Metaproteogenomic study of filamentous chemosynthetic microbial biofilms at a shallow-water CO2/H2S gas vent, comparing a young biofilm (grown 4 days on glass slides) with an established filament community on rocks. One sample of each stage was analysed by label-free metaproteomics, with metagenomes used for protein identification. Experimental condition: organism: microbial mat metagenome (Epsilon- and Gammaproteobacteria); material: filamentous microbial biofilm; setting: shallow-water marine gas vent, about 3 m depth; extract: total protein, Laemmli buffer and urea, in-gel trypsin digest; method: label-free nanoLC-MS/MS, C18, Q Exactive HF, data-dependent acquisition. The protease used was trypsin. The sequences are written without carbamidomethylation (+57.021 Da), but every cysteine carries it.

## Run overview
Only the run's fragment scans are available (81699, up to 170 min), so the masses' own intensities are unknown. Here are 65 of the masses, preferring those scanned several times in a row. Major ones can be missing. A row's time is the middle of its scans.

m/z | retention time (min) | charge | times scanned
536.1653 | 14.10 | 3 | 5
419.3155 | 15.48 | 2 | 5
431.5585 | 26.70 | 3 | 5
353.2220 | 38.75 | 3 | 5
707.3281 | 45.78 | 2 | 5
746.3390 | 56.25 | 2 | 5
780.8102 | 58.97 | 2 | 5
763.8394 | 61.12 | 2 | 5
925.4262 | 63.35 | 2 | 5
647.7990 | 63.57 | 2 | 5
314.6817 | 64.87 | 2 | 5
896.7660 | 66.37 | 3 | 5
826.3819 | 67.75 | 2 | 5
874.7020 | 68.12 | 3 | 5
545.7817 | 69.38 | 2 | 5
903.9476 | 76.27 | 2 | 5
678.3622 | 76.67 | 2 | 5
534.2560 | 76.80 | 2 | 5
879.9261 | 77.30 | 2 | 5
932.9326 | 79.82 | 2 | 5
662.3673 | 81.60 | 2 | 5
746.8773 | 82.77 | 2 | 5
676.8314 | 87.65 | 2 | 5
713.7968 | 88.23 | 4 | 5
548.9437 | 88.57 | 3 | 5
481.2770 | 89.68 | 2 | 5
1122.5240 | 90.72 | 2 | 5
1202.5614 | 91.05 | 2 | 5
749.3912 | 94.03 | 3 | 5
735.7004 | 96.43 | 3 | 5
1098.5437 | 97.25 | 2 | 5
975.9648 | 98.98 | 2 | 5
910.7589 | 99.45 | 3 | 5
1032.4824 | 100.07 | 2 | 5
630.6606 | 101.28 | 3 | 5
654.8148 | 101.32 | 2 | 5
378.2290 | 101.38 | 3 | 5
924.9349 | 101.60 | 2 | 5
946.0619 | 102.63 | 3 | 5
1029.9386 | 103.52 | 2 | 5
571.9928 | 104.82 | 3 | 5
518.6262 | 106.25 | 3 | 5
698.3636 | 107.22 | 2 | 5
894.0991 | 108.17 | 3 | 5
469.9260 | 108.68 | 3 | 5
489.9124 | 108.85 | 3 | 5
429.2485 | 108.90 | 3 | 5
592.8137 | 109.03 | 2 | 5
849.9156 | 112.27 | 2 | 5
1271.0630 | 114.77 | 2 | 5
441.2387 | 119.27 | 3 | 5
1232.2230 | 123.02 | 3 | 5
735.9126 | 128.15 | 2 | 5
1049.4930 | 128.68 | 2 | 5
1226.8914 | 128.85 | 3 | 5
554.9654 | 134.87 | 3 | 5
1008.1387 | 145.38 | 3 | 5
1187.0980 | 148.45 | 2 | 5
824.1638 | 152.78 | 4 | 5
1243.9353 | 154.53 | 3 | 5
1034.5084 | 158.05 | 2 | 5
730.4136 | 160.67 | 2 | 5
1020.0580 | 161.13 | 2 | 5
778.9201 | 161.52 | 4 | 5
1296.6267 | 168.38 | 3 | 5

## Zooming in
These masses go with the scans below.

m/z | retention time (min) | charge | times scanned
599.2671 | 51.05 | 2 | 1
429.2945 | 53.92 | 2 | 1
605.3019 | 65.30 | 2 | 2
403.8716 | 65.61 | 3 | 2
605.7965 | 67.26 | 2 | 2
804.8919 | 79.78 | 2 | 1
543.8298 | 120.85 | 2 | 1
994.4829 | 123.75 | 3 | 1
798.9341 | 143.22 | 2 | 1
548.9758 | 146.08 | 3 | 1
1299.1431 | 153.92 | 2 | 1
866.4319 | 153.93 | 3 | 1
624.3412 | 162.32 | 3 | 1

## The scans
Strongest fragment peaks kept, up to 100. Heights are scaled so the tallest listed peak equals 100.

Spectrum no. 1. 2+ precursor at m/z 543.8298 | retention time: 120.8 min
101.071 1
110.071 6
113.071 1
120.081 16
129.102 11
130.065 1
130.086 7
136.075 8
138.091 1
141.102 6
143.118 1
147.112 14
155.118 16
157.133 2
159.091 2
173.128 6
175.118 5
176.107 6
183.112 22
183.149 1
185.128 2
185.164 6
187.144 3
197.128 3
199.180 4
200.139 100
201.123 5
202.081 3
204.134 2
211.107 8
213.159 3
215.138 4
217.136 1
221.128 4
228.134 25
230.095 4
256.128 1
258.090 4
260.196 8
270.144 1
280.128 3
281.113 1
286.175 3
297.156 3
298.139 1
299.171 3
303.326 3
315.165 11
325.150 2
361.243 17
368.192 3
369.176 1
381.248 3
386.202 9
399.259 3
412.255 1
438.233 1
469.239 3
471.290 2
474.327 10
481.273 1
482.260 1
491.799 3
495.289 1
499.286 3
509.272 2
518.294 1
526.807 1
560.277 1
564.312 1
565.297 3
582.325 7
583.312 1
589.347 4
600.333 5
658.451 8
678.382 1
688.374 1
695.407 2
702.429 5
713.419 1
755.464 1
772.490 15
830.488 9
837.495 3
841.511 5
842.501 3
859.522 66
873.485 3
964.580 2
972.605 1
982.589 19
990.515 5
Candidate: NLSNLALTLK (99%)
Explained peaks:
m/z 147.112: y1 +K
m/z 260.196: y2 +L
m/z 361.243: y3 +T
m/z 474.327: y4 +L
m/z 658.451: y6 +LA
m/z 772.490: y7 +N
m/z 859.522: y8 +S
m/z 972.605: y9 +L
m/z 228.134: b2 +NL
m/z 315.165: b3 +S
m/z 129.102: y1-H2O
m/z 130.086: y1-NH3
m/z 755.464: y7-NH3
m/z 841.511: y8-H2O
m/z 842.501: y8-NH3
m/z 211.107: b2-NH3
m/z 297.156: b3-H2O
m/z 298.139: b3-NH3
m/z 200.139: a2
m/z 157.133: int(LA-CO)
m/z 173.128: int(LS-CO)
m/z 183.112: int(LS-H2O)
m/z 185.128: int(LA)
m/z 187.144: int(LT-CO)
m/z 197.128: int(LT-H2O)
m/z 201.123: int(LS)
m/z 202.081: int(SN)
m/z 215.138: int(LT)
m/z 286.175: int(ALT)
m/z 299.171: int(NLA)
m/z 386.202: int(SNLA)
m/z 399.259: int(LALT)
m/z 412.255: int(NLAL)

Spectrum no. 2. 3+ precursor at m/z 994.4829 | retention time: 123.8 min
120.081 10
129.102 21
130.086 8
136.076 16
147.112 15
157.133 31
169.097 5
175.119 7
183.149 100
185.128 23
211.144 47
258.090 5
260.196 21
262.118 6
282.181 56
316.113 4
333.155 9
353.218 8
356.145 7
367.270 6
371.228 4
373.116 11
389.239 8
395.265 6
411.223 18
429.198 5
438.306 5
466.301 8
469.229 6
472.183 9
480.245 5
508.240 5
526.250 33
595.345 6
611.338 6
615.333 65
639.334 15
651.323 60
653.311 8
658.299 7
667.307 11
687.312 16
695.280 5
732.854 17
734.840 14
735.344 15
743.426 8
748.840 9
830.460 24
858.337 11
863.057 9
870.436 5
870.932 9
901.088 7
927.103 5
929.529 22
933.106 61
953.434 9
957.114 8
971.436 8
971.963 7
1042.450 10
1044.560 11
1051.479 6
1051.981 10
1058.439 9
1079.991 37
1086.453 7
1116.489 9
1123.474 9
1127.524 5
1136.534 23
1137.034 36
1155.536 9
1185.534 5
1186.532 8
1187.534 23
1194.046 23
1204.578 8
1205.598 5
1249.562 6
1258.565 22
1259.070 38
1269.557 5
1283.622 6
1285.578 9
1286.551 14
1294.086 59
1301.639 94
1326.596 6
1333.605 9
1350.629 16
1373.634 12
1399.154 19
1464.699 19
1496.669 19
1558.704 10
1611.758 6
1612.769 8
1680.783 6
Candidate: LAPIAEDLGCADRLYPCDVSKPEEIK plus a sodium ion in place of a proton (+21.982 Da), site not determined (90%)
Explained peaks:
m/z 147.112: y1 +K
m/z 260.196: y2 +I
m/z 389.239: y3 +E
m/z 615.333: y5 +PE
m/z 743.426: y6 +K
m/z 830.460: y7 +S
m/z 929.529: y8 +V
m/z 1044.560: y9 +D
m/z 1204.578: y10 +C
m/z 1301.639: y11 +P
m/z 651.323: y11 2+
m/z 1464.699: y12 +Y
m/z 732.854: y12 2+
m/z 1051.479: y17 2+
m/z 1079.991: y18 2+ +G
m/z 1136.534: y19 2+ +L
m/z 1194.046: y20 2+ +D
m/z 1258.565: y21 2+ +E
m/z 1294.086: y22 2+ +A
m/z 1350.629: y23 2+ +I
m/z 1399.154: y24 2+ +P
m/z 933.106: y24 3+
m/z 185.128: b2 +LA
m/z 282.181: b3 +P
m/z 395.265: b4 +I
m/z 466.301: b5 +A
m/z 595.345: b6 +E
m/z 129.102: y1-H2O
m/z 130.086: y1-NH3
m/z 371.228: y3-H2O
m/z 1283.622: y11-H2O
m/z 1127.524: y19-H2O 2+
m/z 1185.534: y20-NH3 2+
m/z 1249.562: y21-H2O 2+
m/z 1285.578: y22-NH3 2+
m/z 157.133: a2
m/z 367.270: a4
m/z 438.306: a5
m/z 169.097: int(AP)
m/z 183.149: int(PI-CO)
m/z 211.144: int(PI)
m/z 258.090: int(PC)
m/z 316.113: int(AED)
m/z 353.218: int(APIA)
m/z 356.145: int(PEE)
m/z 373.116: int(PCD)
m/z 411.223: int(PIAE)
m/z 429.198: int(IAED)
m/z 469.229: int(PEEI)
m/z 472.183: int(PCDV)
m/z 526.250: int(PIAED)
m/z 639.334: int(PIAEDL)
m/z 687.312: int(PCDVSK)
m/z 136.076: Imm-Y
m/z 1051.981: y17 2+ M+1
m/z 1137.034: y19 2+ M+1
m/z 1259.070: y21 2+ M+1

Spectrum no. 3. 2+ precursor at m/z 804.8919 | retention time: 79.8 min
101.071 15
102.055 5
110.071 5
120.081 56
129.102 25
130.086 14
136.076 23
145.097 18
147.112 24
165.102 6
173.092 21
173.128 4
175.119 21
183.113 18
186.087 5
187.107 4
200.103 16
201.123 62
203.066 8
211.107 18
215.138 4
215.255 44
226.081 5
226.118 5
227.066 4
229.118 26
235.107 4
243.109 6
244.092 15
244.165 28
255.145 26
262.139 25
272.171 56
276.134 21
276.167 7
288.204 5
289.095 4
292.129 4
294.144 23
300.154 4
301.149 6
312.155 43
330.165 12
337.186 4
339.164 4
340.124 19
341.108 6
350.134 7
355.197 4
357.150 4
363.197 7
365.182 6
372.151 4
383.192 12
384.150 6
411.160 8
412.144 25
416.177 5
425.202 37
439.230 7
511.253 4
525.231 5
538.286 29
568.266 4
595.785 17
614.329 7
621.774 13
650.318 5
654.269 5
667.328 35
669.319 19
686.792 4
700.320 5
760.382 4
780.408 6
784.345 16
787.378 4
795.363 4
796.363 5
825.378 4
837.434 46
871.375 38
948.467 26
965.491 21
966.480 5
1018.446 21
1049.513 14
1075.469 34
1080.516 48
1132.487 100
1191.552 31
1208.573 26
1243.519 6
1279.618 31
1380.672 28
Candidate: EVTAQDQGIELYDK (99%)
Explained peaks:
m/z 147.112: y1 +K
m/z 262.139: y2 +D
m/z 425.202: y3 +Y
m/z 538.286: y4 +L
m/z 667.328: y5 +E
m/z 780.408: y6 +I
m/z 837.434: y7 +G
m/z 965.491: y8 +Q
m/z 1080.516: y9 +D
m/z 1208.573: y10 +Q
m/z 1279.618: y11 +A
m/z 1380.672: y12 +T
m/z 229.118: b2 +EV
m/z 330.165: b3 +T
m/z 129.102: y1-H2O
m/z 130.086: y1-NH3
m/z 948.467: y8-NH3
m/z 1191.552: y10-NH3
m/z 595.785: y10-H2O 2+
m/z 211.107: b2-H2O
m/z 312.155: b3-H2O
m/z 383.192: b4-H2O
m/z 511.253: b5-H2O
m/z 102.055: a1
m/z 201.123: a2
m/z 145.097: int(TA-CO)
m/z 173.092: int(TA)
m/z 186.087: int(QG)
m/z 200.103: int(AQ)
m/z 244.092: int(QD)
m/z 300.154: int(GIE)
m/z 301.149: int(TAQ)
m/z 372.151: int(QDQ)
m/z 416.177: int(TAQD)
m/z 101.071: Imm-Q
m/z 136.076: Imm-Y

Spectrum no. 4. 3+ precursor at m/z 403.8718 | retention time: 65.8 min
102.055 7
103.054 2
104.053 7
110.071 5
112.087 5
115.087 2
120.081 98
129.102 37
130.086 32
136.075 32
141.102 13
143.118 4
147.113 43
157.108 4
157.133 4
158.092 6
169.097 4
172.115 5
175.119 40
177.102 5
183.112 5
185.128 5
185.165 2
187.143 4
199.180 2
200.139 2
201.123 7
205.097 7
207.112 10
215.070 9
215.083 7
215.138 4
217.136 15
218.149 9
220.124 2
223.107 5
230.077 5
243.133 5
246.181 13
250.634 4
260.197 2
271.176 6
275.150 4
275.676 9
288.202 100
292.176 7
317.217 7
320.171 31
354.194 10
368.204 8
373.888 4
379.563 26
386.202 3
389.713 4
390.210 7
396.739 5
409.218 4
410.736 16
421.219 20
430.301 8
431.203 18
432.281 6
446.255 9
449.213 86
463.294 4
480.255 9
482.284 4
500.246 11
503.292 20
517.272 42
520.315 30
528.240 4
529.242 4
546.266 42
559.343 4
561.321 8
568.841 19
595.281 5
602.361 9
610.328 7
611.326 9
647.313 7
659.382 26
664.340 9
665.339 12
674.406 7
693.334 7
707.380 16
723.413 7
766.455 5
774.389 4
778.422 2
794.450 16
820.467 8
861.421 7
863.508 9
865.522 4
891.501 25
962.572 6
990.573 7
Candidate: RYEPFNDIR (99%)
Explained peaks:
m/z 175.119: y1 +R
m/z 288.202: y2 +I
m/z 517.272: y4 +ND
m/z 664.340: y5 +F
m/z 320.171: b2 +RY
m/z 449.213: b3 +E
m/z 546.266: b4 +P
m/z 693.334: b5 +F
m/z 157.108: y1-H2O
m/z 158.092: y1-NH3
m/z 271.176: y2-NH3
m/z 386.202: y3-NH3
m/z 500.246: y4-NH3
m/z 647.313: y5-NH3
m/z 431.203: b3-H2O
m/z 529.242: b4-NH3
m/z 292.176: a2
m/z 421.219: a3
m/z 665.339: a5
m/z 230.077: int(ND)
m/z 102.055: Imm-E
m/z 112.087: Imm-R-NH3
m/z 120.081: Imm-F
m/z 136.075: Imm-Y

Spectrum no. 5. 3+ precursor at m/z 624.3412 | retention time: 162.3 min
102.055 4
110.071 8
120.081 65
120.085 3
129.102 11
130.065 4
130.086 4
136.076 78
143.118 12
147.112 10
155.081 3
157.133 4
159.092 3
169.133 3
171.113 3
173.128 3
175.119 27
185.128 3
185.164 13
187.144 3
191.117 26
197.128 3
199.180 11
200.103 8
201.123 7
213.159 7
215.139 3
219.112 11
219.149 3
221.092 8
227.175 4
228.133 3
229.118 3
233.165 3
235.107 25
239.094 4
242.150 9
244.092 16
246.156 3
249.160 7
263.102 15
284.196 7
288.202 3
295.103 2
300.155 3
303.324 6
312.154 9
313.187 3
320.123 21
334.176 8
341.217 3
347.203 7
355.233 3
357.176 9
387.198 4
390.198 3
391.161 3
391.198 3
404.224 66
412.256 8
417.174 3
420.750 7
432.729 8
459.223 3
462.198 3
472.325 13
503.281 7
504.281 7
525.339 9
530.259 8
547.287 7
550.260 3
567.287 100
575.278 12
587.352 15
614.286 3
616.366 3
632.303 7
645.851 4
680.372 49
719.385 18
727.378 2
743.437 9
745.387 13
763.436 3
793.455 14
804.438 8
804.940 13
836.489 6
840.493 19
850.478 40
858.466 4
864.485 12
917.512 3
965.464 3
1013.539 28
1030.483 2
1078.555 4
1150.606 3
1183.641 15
Candidate: none found

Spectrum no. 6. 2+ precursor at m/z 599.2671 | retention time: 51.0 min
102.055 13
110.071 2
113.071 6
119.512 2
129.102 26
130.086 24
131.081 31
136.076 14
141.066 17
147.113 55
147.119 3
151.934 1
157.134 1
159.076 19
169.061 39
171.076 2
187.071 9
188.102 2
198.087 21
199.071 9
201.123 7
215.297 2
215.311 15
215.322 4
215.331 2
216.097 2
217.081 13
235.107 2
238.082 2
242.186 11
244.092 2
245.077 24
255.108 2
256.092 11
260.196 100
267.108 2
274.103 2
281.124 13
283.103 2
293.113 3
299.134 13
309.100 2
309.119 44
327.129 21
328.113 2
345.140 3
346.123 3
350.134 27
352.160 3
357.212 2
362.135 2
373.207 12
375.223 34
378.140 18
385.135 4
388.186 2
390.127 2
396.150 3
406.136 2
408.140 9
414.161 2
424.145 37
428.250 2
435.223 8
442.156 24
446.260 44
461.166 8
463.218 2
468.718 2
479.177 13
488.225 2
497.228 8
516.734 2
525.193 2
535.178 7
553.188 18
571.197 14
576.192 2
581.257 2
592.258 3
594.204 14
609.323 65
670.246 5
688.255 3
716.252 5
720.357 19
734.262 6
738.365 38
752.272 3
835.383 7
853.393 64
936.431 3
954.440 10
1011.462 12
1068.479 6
Candidate: none found

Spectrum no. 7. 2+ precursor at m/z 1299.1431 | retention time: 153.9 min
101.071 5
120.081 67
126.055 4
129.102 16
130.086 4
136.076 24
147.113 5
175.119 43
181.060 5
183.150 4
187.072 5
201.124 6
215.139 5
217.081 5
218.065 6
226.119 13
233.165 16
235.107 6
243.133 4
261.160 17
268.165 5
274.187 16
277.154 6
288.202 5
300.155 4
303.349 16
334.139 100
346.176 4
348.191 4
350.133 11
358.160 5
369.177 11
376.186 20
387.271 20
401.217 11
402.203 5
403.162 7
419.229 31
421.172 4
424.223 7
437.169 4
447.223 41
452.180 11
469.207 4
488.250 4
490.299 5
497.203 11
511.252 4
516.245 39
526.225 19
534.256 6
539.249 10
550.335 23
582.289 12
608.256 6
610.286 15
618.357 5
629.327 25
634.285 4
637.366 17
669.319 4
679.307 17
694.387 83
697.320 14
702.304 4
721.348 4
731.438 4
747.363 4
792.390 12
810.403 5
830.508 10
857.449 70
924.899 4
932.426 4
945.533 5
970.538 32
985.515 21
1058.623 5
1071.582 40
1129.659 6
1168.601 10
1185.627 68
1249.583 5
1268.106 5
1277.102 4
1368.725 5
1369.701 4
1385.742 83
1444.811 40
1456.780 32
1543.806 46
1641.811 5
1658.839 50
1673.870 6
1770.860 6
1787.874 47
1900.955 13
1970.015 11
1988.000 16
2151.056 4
Candidate: no reliable match

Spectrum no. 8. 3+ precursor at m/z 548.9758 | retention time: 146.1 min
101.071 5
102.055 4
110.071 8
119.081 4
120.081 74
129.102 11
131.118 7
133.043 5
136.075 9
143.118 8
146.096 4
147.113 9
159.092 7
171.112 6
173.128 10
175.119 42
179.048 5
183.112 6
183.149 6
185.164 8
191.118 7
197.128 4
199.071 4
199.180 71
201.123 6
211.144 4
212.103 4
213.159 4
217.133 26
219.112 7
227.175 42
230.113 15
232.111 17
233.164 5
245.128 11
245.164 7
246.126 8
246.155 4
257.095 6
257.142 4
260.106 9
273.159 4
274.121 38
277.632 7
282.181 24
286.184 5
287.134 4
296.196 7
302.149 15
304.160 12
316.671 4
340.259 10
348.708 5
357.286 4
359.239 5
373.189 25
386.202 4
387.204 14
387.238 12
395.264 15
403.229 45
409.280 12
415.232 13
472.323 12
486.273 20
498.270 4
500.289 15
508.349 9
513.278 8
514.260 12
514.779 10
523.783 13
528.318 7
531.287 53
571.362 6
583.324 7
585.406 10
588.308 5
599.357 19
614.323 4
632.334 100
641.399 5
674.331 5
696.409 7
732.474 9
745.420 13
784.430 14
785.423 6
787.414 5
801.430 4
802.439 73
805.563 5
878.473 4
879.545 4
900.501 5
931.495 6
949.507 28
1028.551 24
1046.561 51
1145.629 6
Candidate: IIICVPFGLTQVER (99%)
Explained peaks:
m/z 175.119: y1 +R
m/z 304.160: y2 +E
m/z 403.229: y3 +V
m/z 531.287: y4 +Q
m/z 632.334: y5 +T
m/z 316.671: y5 2+
m/z 745.420: y6 +L
m/z 802.439: y7 +G
m/z 949.507: y8 +F
m/z 1046.561: y9 +P
m/z 523.783: y9 2+
m/z 1145.629: y10 +V
m/z 227.175: b2 +II
m/z 340.259: b3 +I
m/z 500.289: b4 +C
m/z 599.357: b5 +V
m/z 696.409: b6 +P
m/z 900.501: b8 +FG
m/z 287.134: y2-NH3
m/z 386.202: y3-NH3
m/z 513.278: y4-H2O
m/z 514.260: y4-NH3
m/z 257.142: y4-H2O 2+
m/z 614.323: y5-H2O
m/z 784.430: y7-H2O
m/z 931.495: y8-H2O
m/z 1028.551: y9-H2O
m/z 514.779: y9-H2O 2+
m/z 199.180: a2
m/z 571.362: a5
m/z 143.118: int(GL-CO)
m/z 171.112: int(GL)
m/z 197.128: int(VP)
m/z 212.103: int(TQ-H2O)
m/z 217.133: int(PF-CO)
m/z 230.113: int(TQ)
m/z 232.111: int(CV-CO)
m/z 245.128: int(PF)
m/z 246.126: int(IC-CO)
m/z 260.106: int(CV)
m/z 274.121: int(IC)
m/z 302.149: int(PFG)
m/z 373.189: int(ICV)
m/z 387.204: int(IIC)
m/z 415.232: int(PFGL)
m/z 486.273: int(IICV)
m/z 101.071: Imm-Q
m/z 102.055: Imm-E
m/z 120.081: Imm-F
m/z 133.043: Imm-C(cam)

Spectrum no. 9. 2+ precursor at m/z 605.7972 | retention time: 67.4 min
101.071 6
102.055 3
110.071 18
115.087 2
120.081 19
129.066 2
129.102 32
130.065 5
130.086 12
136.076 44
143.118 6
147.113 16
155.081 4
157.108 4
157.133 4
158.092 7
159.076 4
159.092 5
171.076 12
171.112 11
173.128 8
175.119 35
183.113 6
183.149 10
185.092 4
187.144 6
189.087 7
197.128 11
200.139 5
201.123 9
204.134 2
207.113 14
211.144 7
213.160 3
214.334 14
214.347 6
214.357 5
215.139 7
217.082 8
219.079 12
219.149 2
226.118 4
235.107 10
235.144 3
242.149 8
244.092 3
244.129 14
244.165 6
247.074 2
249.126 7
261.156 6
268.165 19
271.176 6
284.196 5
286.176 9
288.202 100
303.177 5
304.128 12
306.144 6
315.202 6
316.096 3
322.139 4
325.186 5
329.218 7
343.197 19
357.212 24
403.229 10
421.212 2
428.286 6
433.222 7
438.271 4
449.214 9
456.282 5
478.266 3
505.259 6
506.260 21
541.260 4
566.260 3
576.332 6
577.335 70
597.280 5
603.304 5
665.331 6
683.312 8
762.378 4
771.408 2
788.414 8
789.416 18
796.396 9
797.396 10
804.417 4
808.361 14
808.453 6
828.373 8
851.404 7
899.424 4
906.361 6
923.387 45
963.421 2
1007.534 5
Against scan 4, this peptide measures about 0.99 Da heavier. The peaks in common include scan 4's b3, y1 and y2. Moved by the same mass: that scan's y5 to 665.331.
Candidate: RYEPFN[+0.9840]DIR (95%)
Explained peaks:
m/z 175.119: y1 +R
m/z 288.202: y2 +I
m/z 403.229: y3 +D
m/z 665.331: y5 +FN[+0.9840]
m/z 762.378: y6 +P
m/z 449.214: b3 +RYE
m/z 808.361: b6 +PFN[+0.9840]
m/z 923.387: b7 +D
m/z 157.108: y1-H2O
m/z 158.092: y1-NH3
m/z 271.176: y2-NH3
m/z 906.361: b7-NH3
m/z 597.280: parent-NH3 2+
m/z 102.055: Imm-E
m/z 120.081: Imm-F
m/z 136.076: Imm-Y

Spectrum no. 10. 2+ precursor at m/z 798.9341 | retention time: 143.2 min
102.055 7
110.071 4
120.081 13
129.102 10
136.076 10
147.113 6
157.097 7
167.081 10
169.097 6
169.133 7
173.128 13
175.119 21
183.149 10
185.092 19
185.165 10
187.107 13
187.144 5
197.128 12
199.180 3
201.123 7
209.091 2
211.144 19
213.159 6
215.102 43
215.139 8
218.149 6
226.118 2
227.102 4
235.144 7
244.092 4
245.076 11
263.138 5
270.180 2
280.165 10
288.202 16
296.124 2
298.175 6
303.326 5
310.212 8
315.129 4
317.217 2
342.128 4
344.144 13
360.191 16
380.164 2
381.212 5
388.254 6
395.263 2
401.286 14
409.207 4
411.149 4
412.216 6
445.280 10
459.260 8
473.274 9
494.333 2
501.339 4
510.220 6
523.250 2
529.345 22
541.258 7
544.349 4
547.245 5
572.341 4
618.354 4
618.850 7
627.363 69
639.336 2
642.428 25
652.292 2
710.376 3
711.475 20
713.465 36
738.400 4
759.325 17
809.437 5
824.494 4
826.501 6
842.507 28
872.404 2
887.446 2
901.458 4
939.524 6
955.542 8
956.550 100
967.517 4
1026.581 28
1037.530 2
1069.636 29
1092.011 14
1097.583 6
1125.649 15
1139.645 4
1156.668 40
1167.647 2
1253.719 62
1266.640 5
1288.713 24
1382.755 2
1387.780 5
Candidate: VDEPSINEALQILR (99%)
Explained peaks:
m/z 175.119: y1 +R
m/z 288.202: y2 +L
m/z 401.286: y3 +I
m/z 529.345: y4 +Q
m/z 642.428: y5 +L
m/z 713.465: y6 +A
m/z 842.507: y7 +E
m/z 956.550: y8 +N
m/z 1069.636: y9 +I
m/z 1156.668: y10 +S
m/z 1253.719: y11 +P
m/z 627.363: y11 2+
m/z 1382.755: y12 +E
m/z 215.102: b2 +VD
m/z 344.144: b3 +E
m/z 824.494: y7-H2O
m/z 939.524: y8-NH3
m/z 1139.645: y10-NH3
m/z 618.354: y11-H2O 2+
m/z 618.850: y11-NH3 2+
m/z 510.220: b5-H2O
m/z 187.107: a2
m/z 157.097: int(PS-CO)
m/z 167.081: int(PS-H2O)
m/z 173.128: int(SI-CO)
m/z 185.092: int(PS)
m/z 201.123: int(SI)
m/z 209.091: int(EP-H2O)
m/z 227.102: int(EP)
m/z 244.092: int(NE)
m/z 245.076: int(DE)
m/z 280.165: int(PSI-H2O)
m/z 298.175: int(PSI)
m/z 315.129: int(NEA)
m/z 342.128: int(DEP)
m/z 412.216: int(PSIN)
m/z 541.258: int(PSINE)
m/z 102.055: Imm-E
Likely also present: LPVYVAEDPLLAVAK (2+), giving y1 147.113, b2 211.144, y2 218.149, b3 310.212, y3 317.217, y4 388.254, b4 473.274, y5 501.339, b5 572.341, y7 711.475, y8 826.501, b8 887.446, y9 955.542, y10 1026.581, b10 1097.583, y11 1125.649, y12 1288.713, y13 1387.780

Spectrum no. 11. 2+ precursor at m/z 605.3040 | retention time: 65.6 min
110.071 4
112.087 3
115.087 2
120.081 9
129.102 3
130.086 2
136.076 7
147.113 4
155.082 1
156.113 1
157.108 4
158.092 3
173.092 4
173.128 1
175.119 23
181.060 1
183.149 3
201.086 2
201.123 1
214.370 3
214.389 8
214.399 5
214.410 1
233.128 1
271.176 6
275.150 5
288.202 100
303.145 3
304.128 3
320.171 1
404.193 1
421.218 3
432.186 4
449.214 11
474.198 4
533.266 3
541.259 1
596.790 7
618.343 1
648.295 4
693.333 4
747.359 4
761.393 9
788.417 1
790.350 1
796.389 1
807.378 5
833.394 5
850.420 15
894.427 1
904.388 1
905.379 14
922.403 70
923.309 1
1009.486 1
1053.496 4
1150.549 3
Same neutral mass as scan 4, in a different charge state and at about the same time. Shared peaks include scan 4's b2, b3, b5, y1 and y2.
Candidate: RYEPFNDIR (99%)
Explained peaks:
m/z 175.119: y1 +R
m/z 288.202: y2 +I
m/z 761.393: y6
m/z 1053.496: y8 +YE
m/z 320.171: b2 +RY
m/z 449.214: b3 +E
m/z 693.333: b5 +PF
m/z 807.378: b6 +N
m/z 404.193: b6 2+
m/z 922.403: b7 +D
m/z 157.108: y1-H2O
m/z 158.092: y1-NH3
m/z 271.176: y2-NH3
m/z 303.145: b2-NH3
m/z 432.186: b3-NH3
m/z 790.350: b6-NH3
m/z 904.388: b7-H2O
m/z 905.379: b7-NH3
m/z 421.218: a3
m/z 596.790: parent-NH3 2+
m/z 474.198: int(PFND)
m/z 112.087: Imm-R-NH3
m/z 120.081: Imm-F
m/z 136.076: Imm-Y

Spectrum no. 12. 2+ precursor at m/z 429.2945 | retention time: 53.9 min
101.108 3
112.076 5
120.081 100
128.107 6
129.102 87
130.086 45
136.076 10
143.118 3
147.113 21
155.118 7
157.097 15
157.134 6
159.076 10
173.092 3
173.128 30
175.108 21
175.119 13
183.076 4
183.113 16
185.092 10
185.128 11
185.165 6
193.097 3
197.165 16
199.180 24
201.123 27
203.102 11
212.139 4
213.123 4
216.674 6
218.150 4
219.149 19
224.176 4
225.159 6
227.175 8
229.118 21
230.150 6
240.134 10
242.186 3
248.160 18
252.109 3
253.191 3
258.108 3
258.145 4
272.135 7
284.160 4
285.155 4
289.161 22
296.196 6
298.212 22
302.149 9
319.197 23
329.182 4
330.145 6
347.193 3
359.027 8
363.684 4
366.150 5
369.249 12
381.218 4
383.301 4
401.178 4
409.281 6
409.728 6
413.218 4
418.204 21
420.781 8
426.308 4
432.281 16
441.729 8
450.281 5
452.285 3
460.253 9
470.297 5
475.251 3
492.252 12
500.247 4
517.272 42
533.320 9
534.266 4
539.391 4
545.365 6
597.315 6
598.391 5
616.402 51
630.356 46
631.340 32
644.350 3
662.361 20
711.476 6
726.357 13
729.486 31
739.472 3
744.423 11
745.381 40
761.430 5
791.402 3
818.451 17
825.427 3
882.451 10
Candidate: KLAIIATK (99%)
Explained peaks:
m/z 147.113: y1 +K
m/z 248.160: y2 +T
m/z 319.197: y3 +A
m/z 432.281: y4 +I
m/z 545.365: y5 +I
m/z 616.402: y6 +A
m/z 729.486: y7 +L
m/z 242.186: b2 +KL
m/z 426.308: b4 +AI
m/z 539.391: b5 +I
m/z 711.476: b7 +AT
m/z 129.102: y1-H2O
m/z 130.086: y1-NH3
m/z 230.150: y2-H2O
m/z 598.391: y6-H2O
m/z 224.176: b2-H2O
m/z 225.159: b2-NH3
m/z 296.196: b3-NH3
m/z 409.281: b4-NH3
m/z 101.108: a1
m/z 420.781: parent-NH3 2+
m/z 298.212: int(LAI)
m/z 369.249: int(AIIA)

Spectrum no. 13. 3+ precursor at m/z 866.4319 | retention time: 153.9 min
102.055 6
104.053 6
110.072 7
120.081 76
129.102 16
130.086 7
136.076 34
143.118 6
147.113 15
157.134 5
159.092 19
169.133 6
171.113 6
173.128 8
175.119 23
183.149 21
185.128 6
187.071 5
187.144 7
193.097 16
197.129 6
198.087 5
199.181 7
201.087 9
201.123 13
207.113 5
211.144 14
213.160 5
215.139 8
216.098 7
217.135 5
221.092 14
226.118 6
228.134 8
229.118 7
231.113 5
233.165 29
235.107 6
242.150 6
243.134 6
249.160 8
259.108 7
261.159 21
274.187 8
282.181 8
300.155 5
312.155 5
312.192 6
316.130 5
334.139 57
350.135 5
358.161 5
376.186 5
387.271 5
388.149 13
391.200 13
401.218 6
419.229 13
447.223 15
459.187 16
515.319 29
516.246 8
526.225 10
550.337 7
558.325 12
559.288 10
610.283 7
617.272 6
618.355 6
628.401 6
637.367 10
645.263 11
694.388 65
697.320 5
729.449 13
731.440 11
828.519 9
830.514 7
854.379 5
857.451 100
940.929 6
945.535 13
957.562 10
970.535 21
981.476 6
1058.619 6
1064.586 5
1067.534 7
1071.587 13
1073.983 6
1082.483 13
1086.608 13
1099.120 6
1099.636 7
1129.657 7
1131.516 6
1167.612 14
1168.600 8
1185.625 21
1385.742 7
Candidate: unidentified

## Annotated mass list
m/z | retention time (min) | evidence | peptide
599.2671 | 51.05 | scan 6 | not assigned
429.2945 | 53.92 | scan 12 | KLAIIATK
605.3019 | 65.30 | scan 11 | RYEPFNDIR
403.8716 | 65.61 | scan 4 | RYEPFNDIR
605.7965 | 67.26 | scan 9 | RYEPFN[+0.9840]DIR
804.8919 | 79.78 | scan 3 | EVTAQDQGIELYDK
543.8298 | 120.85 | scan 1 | NLSNLALTLK
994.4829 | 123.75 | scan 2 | LAPIAEDLGCADRLYPCDVSKPEEIK plus a sodium ion in place of a proton (+21.982 Da), site not determined
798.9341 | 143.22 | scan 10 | VDEPSINEALQILR
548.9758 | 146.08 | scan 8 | IIICVPFGLTQVER
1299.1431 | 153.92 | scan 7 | not assigned
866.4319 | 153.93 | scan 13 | not assigned
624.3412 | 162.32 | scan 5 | not assigned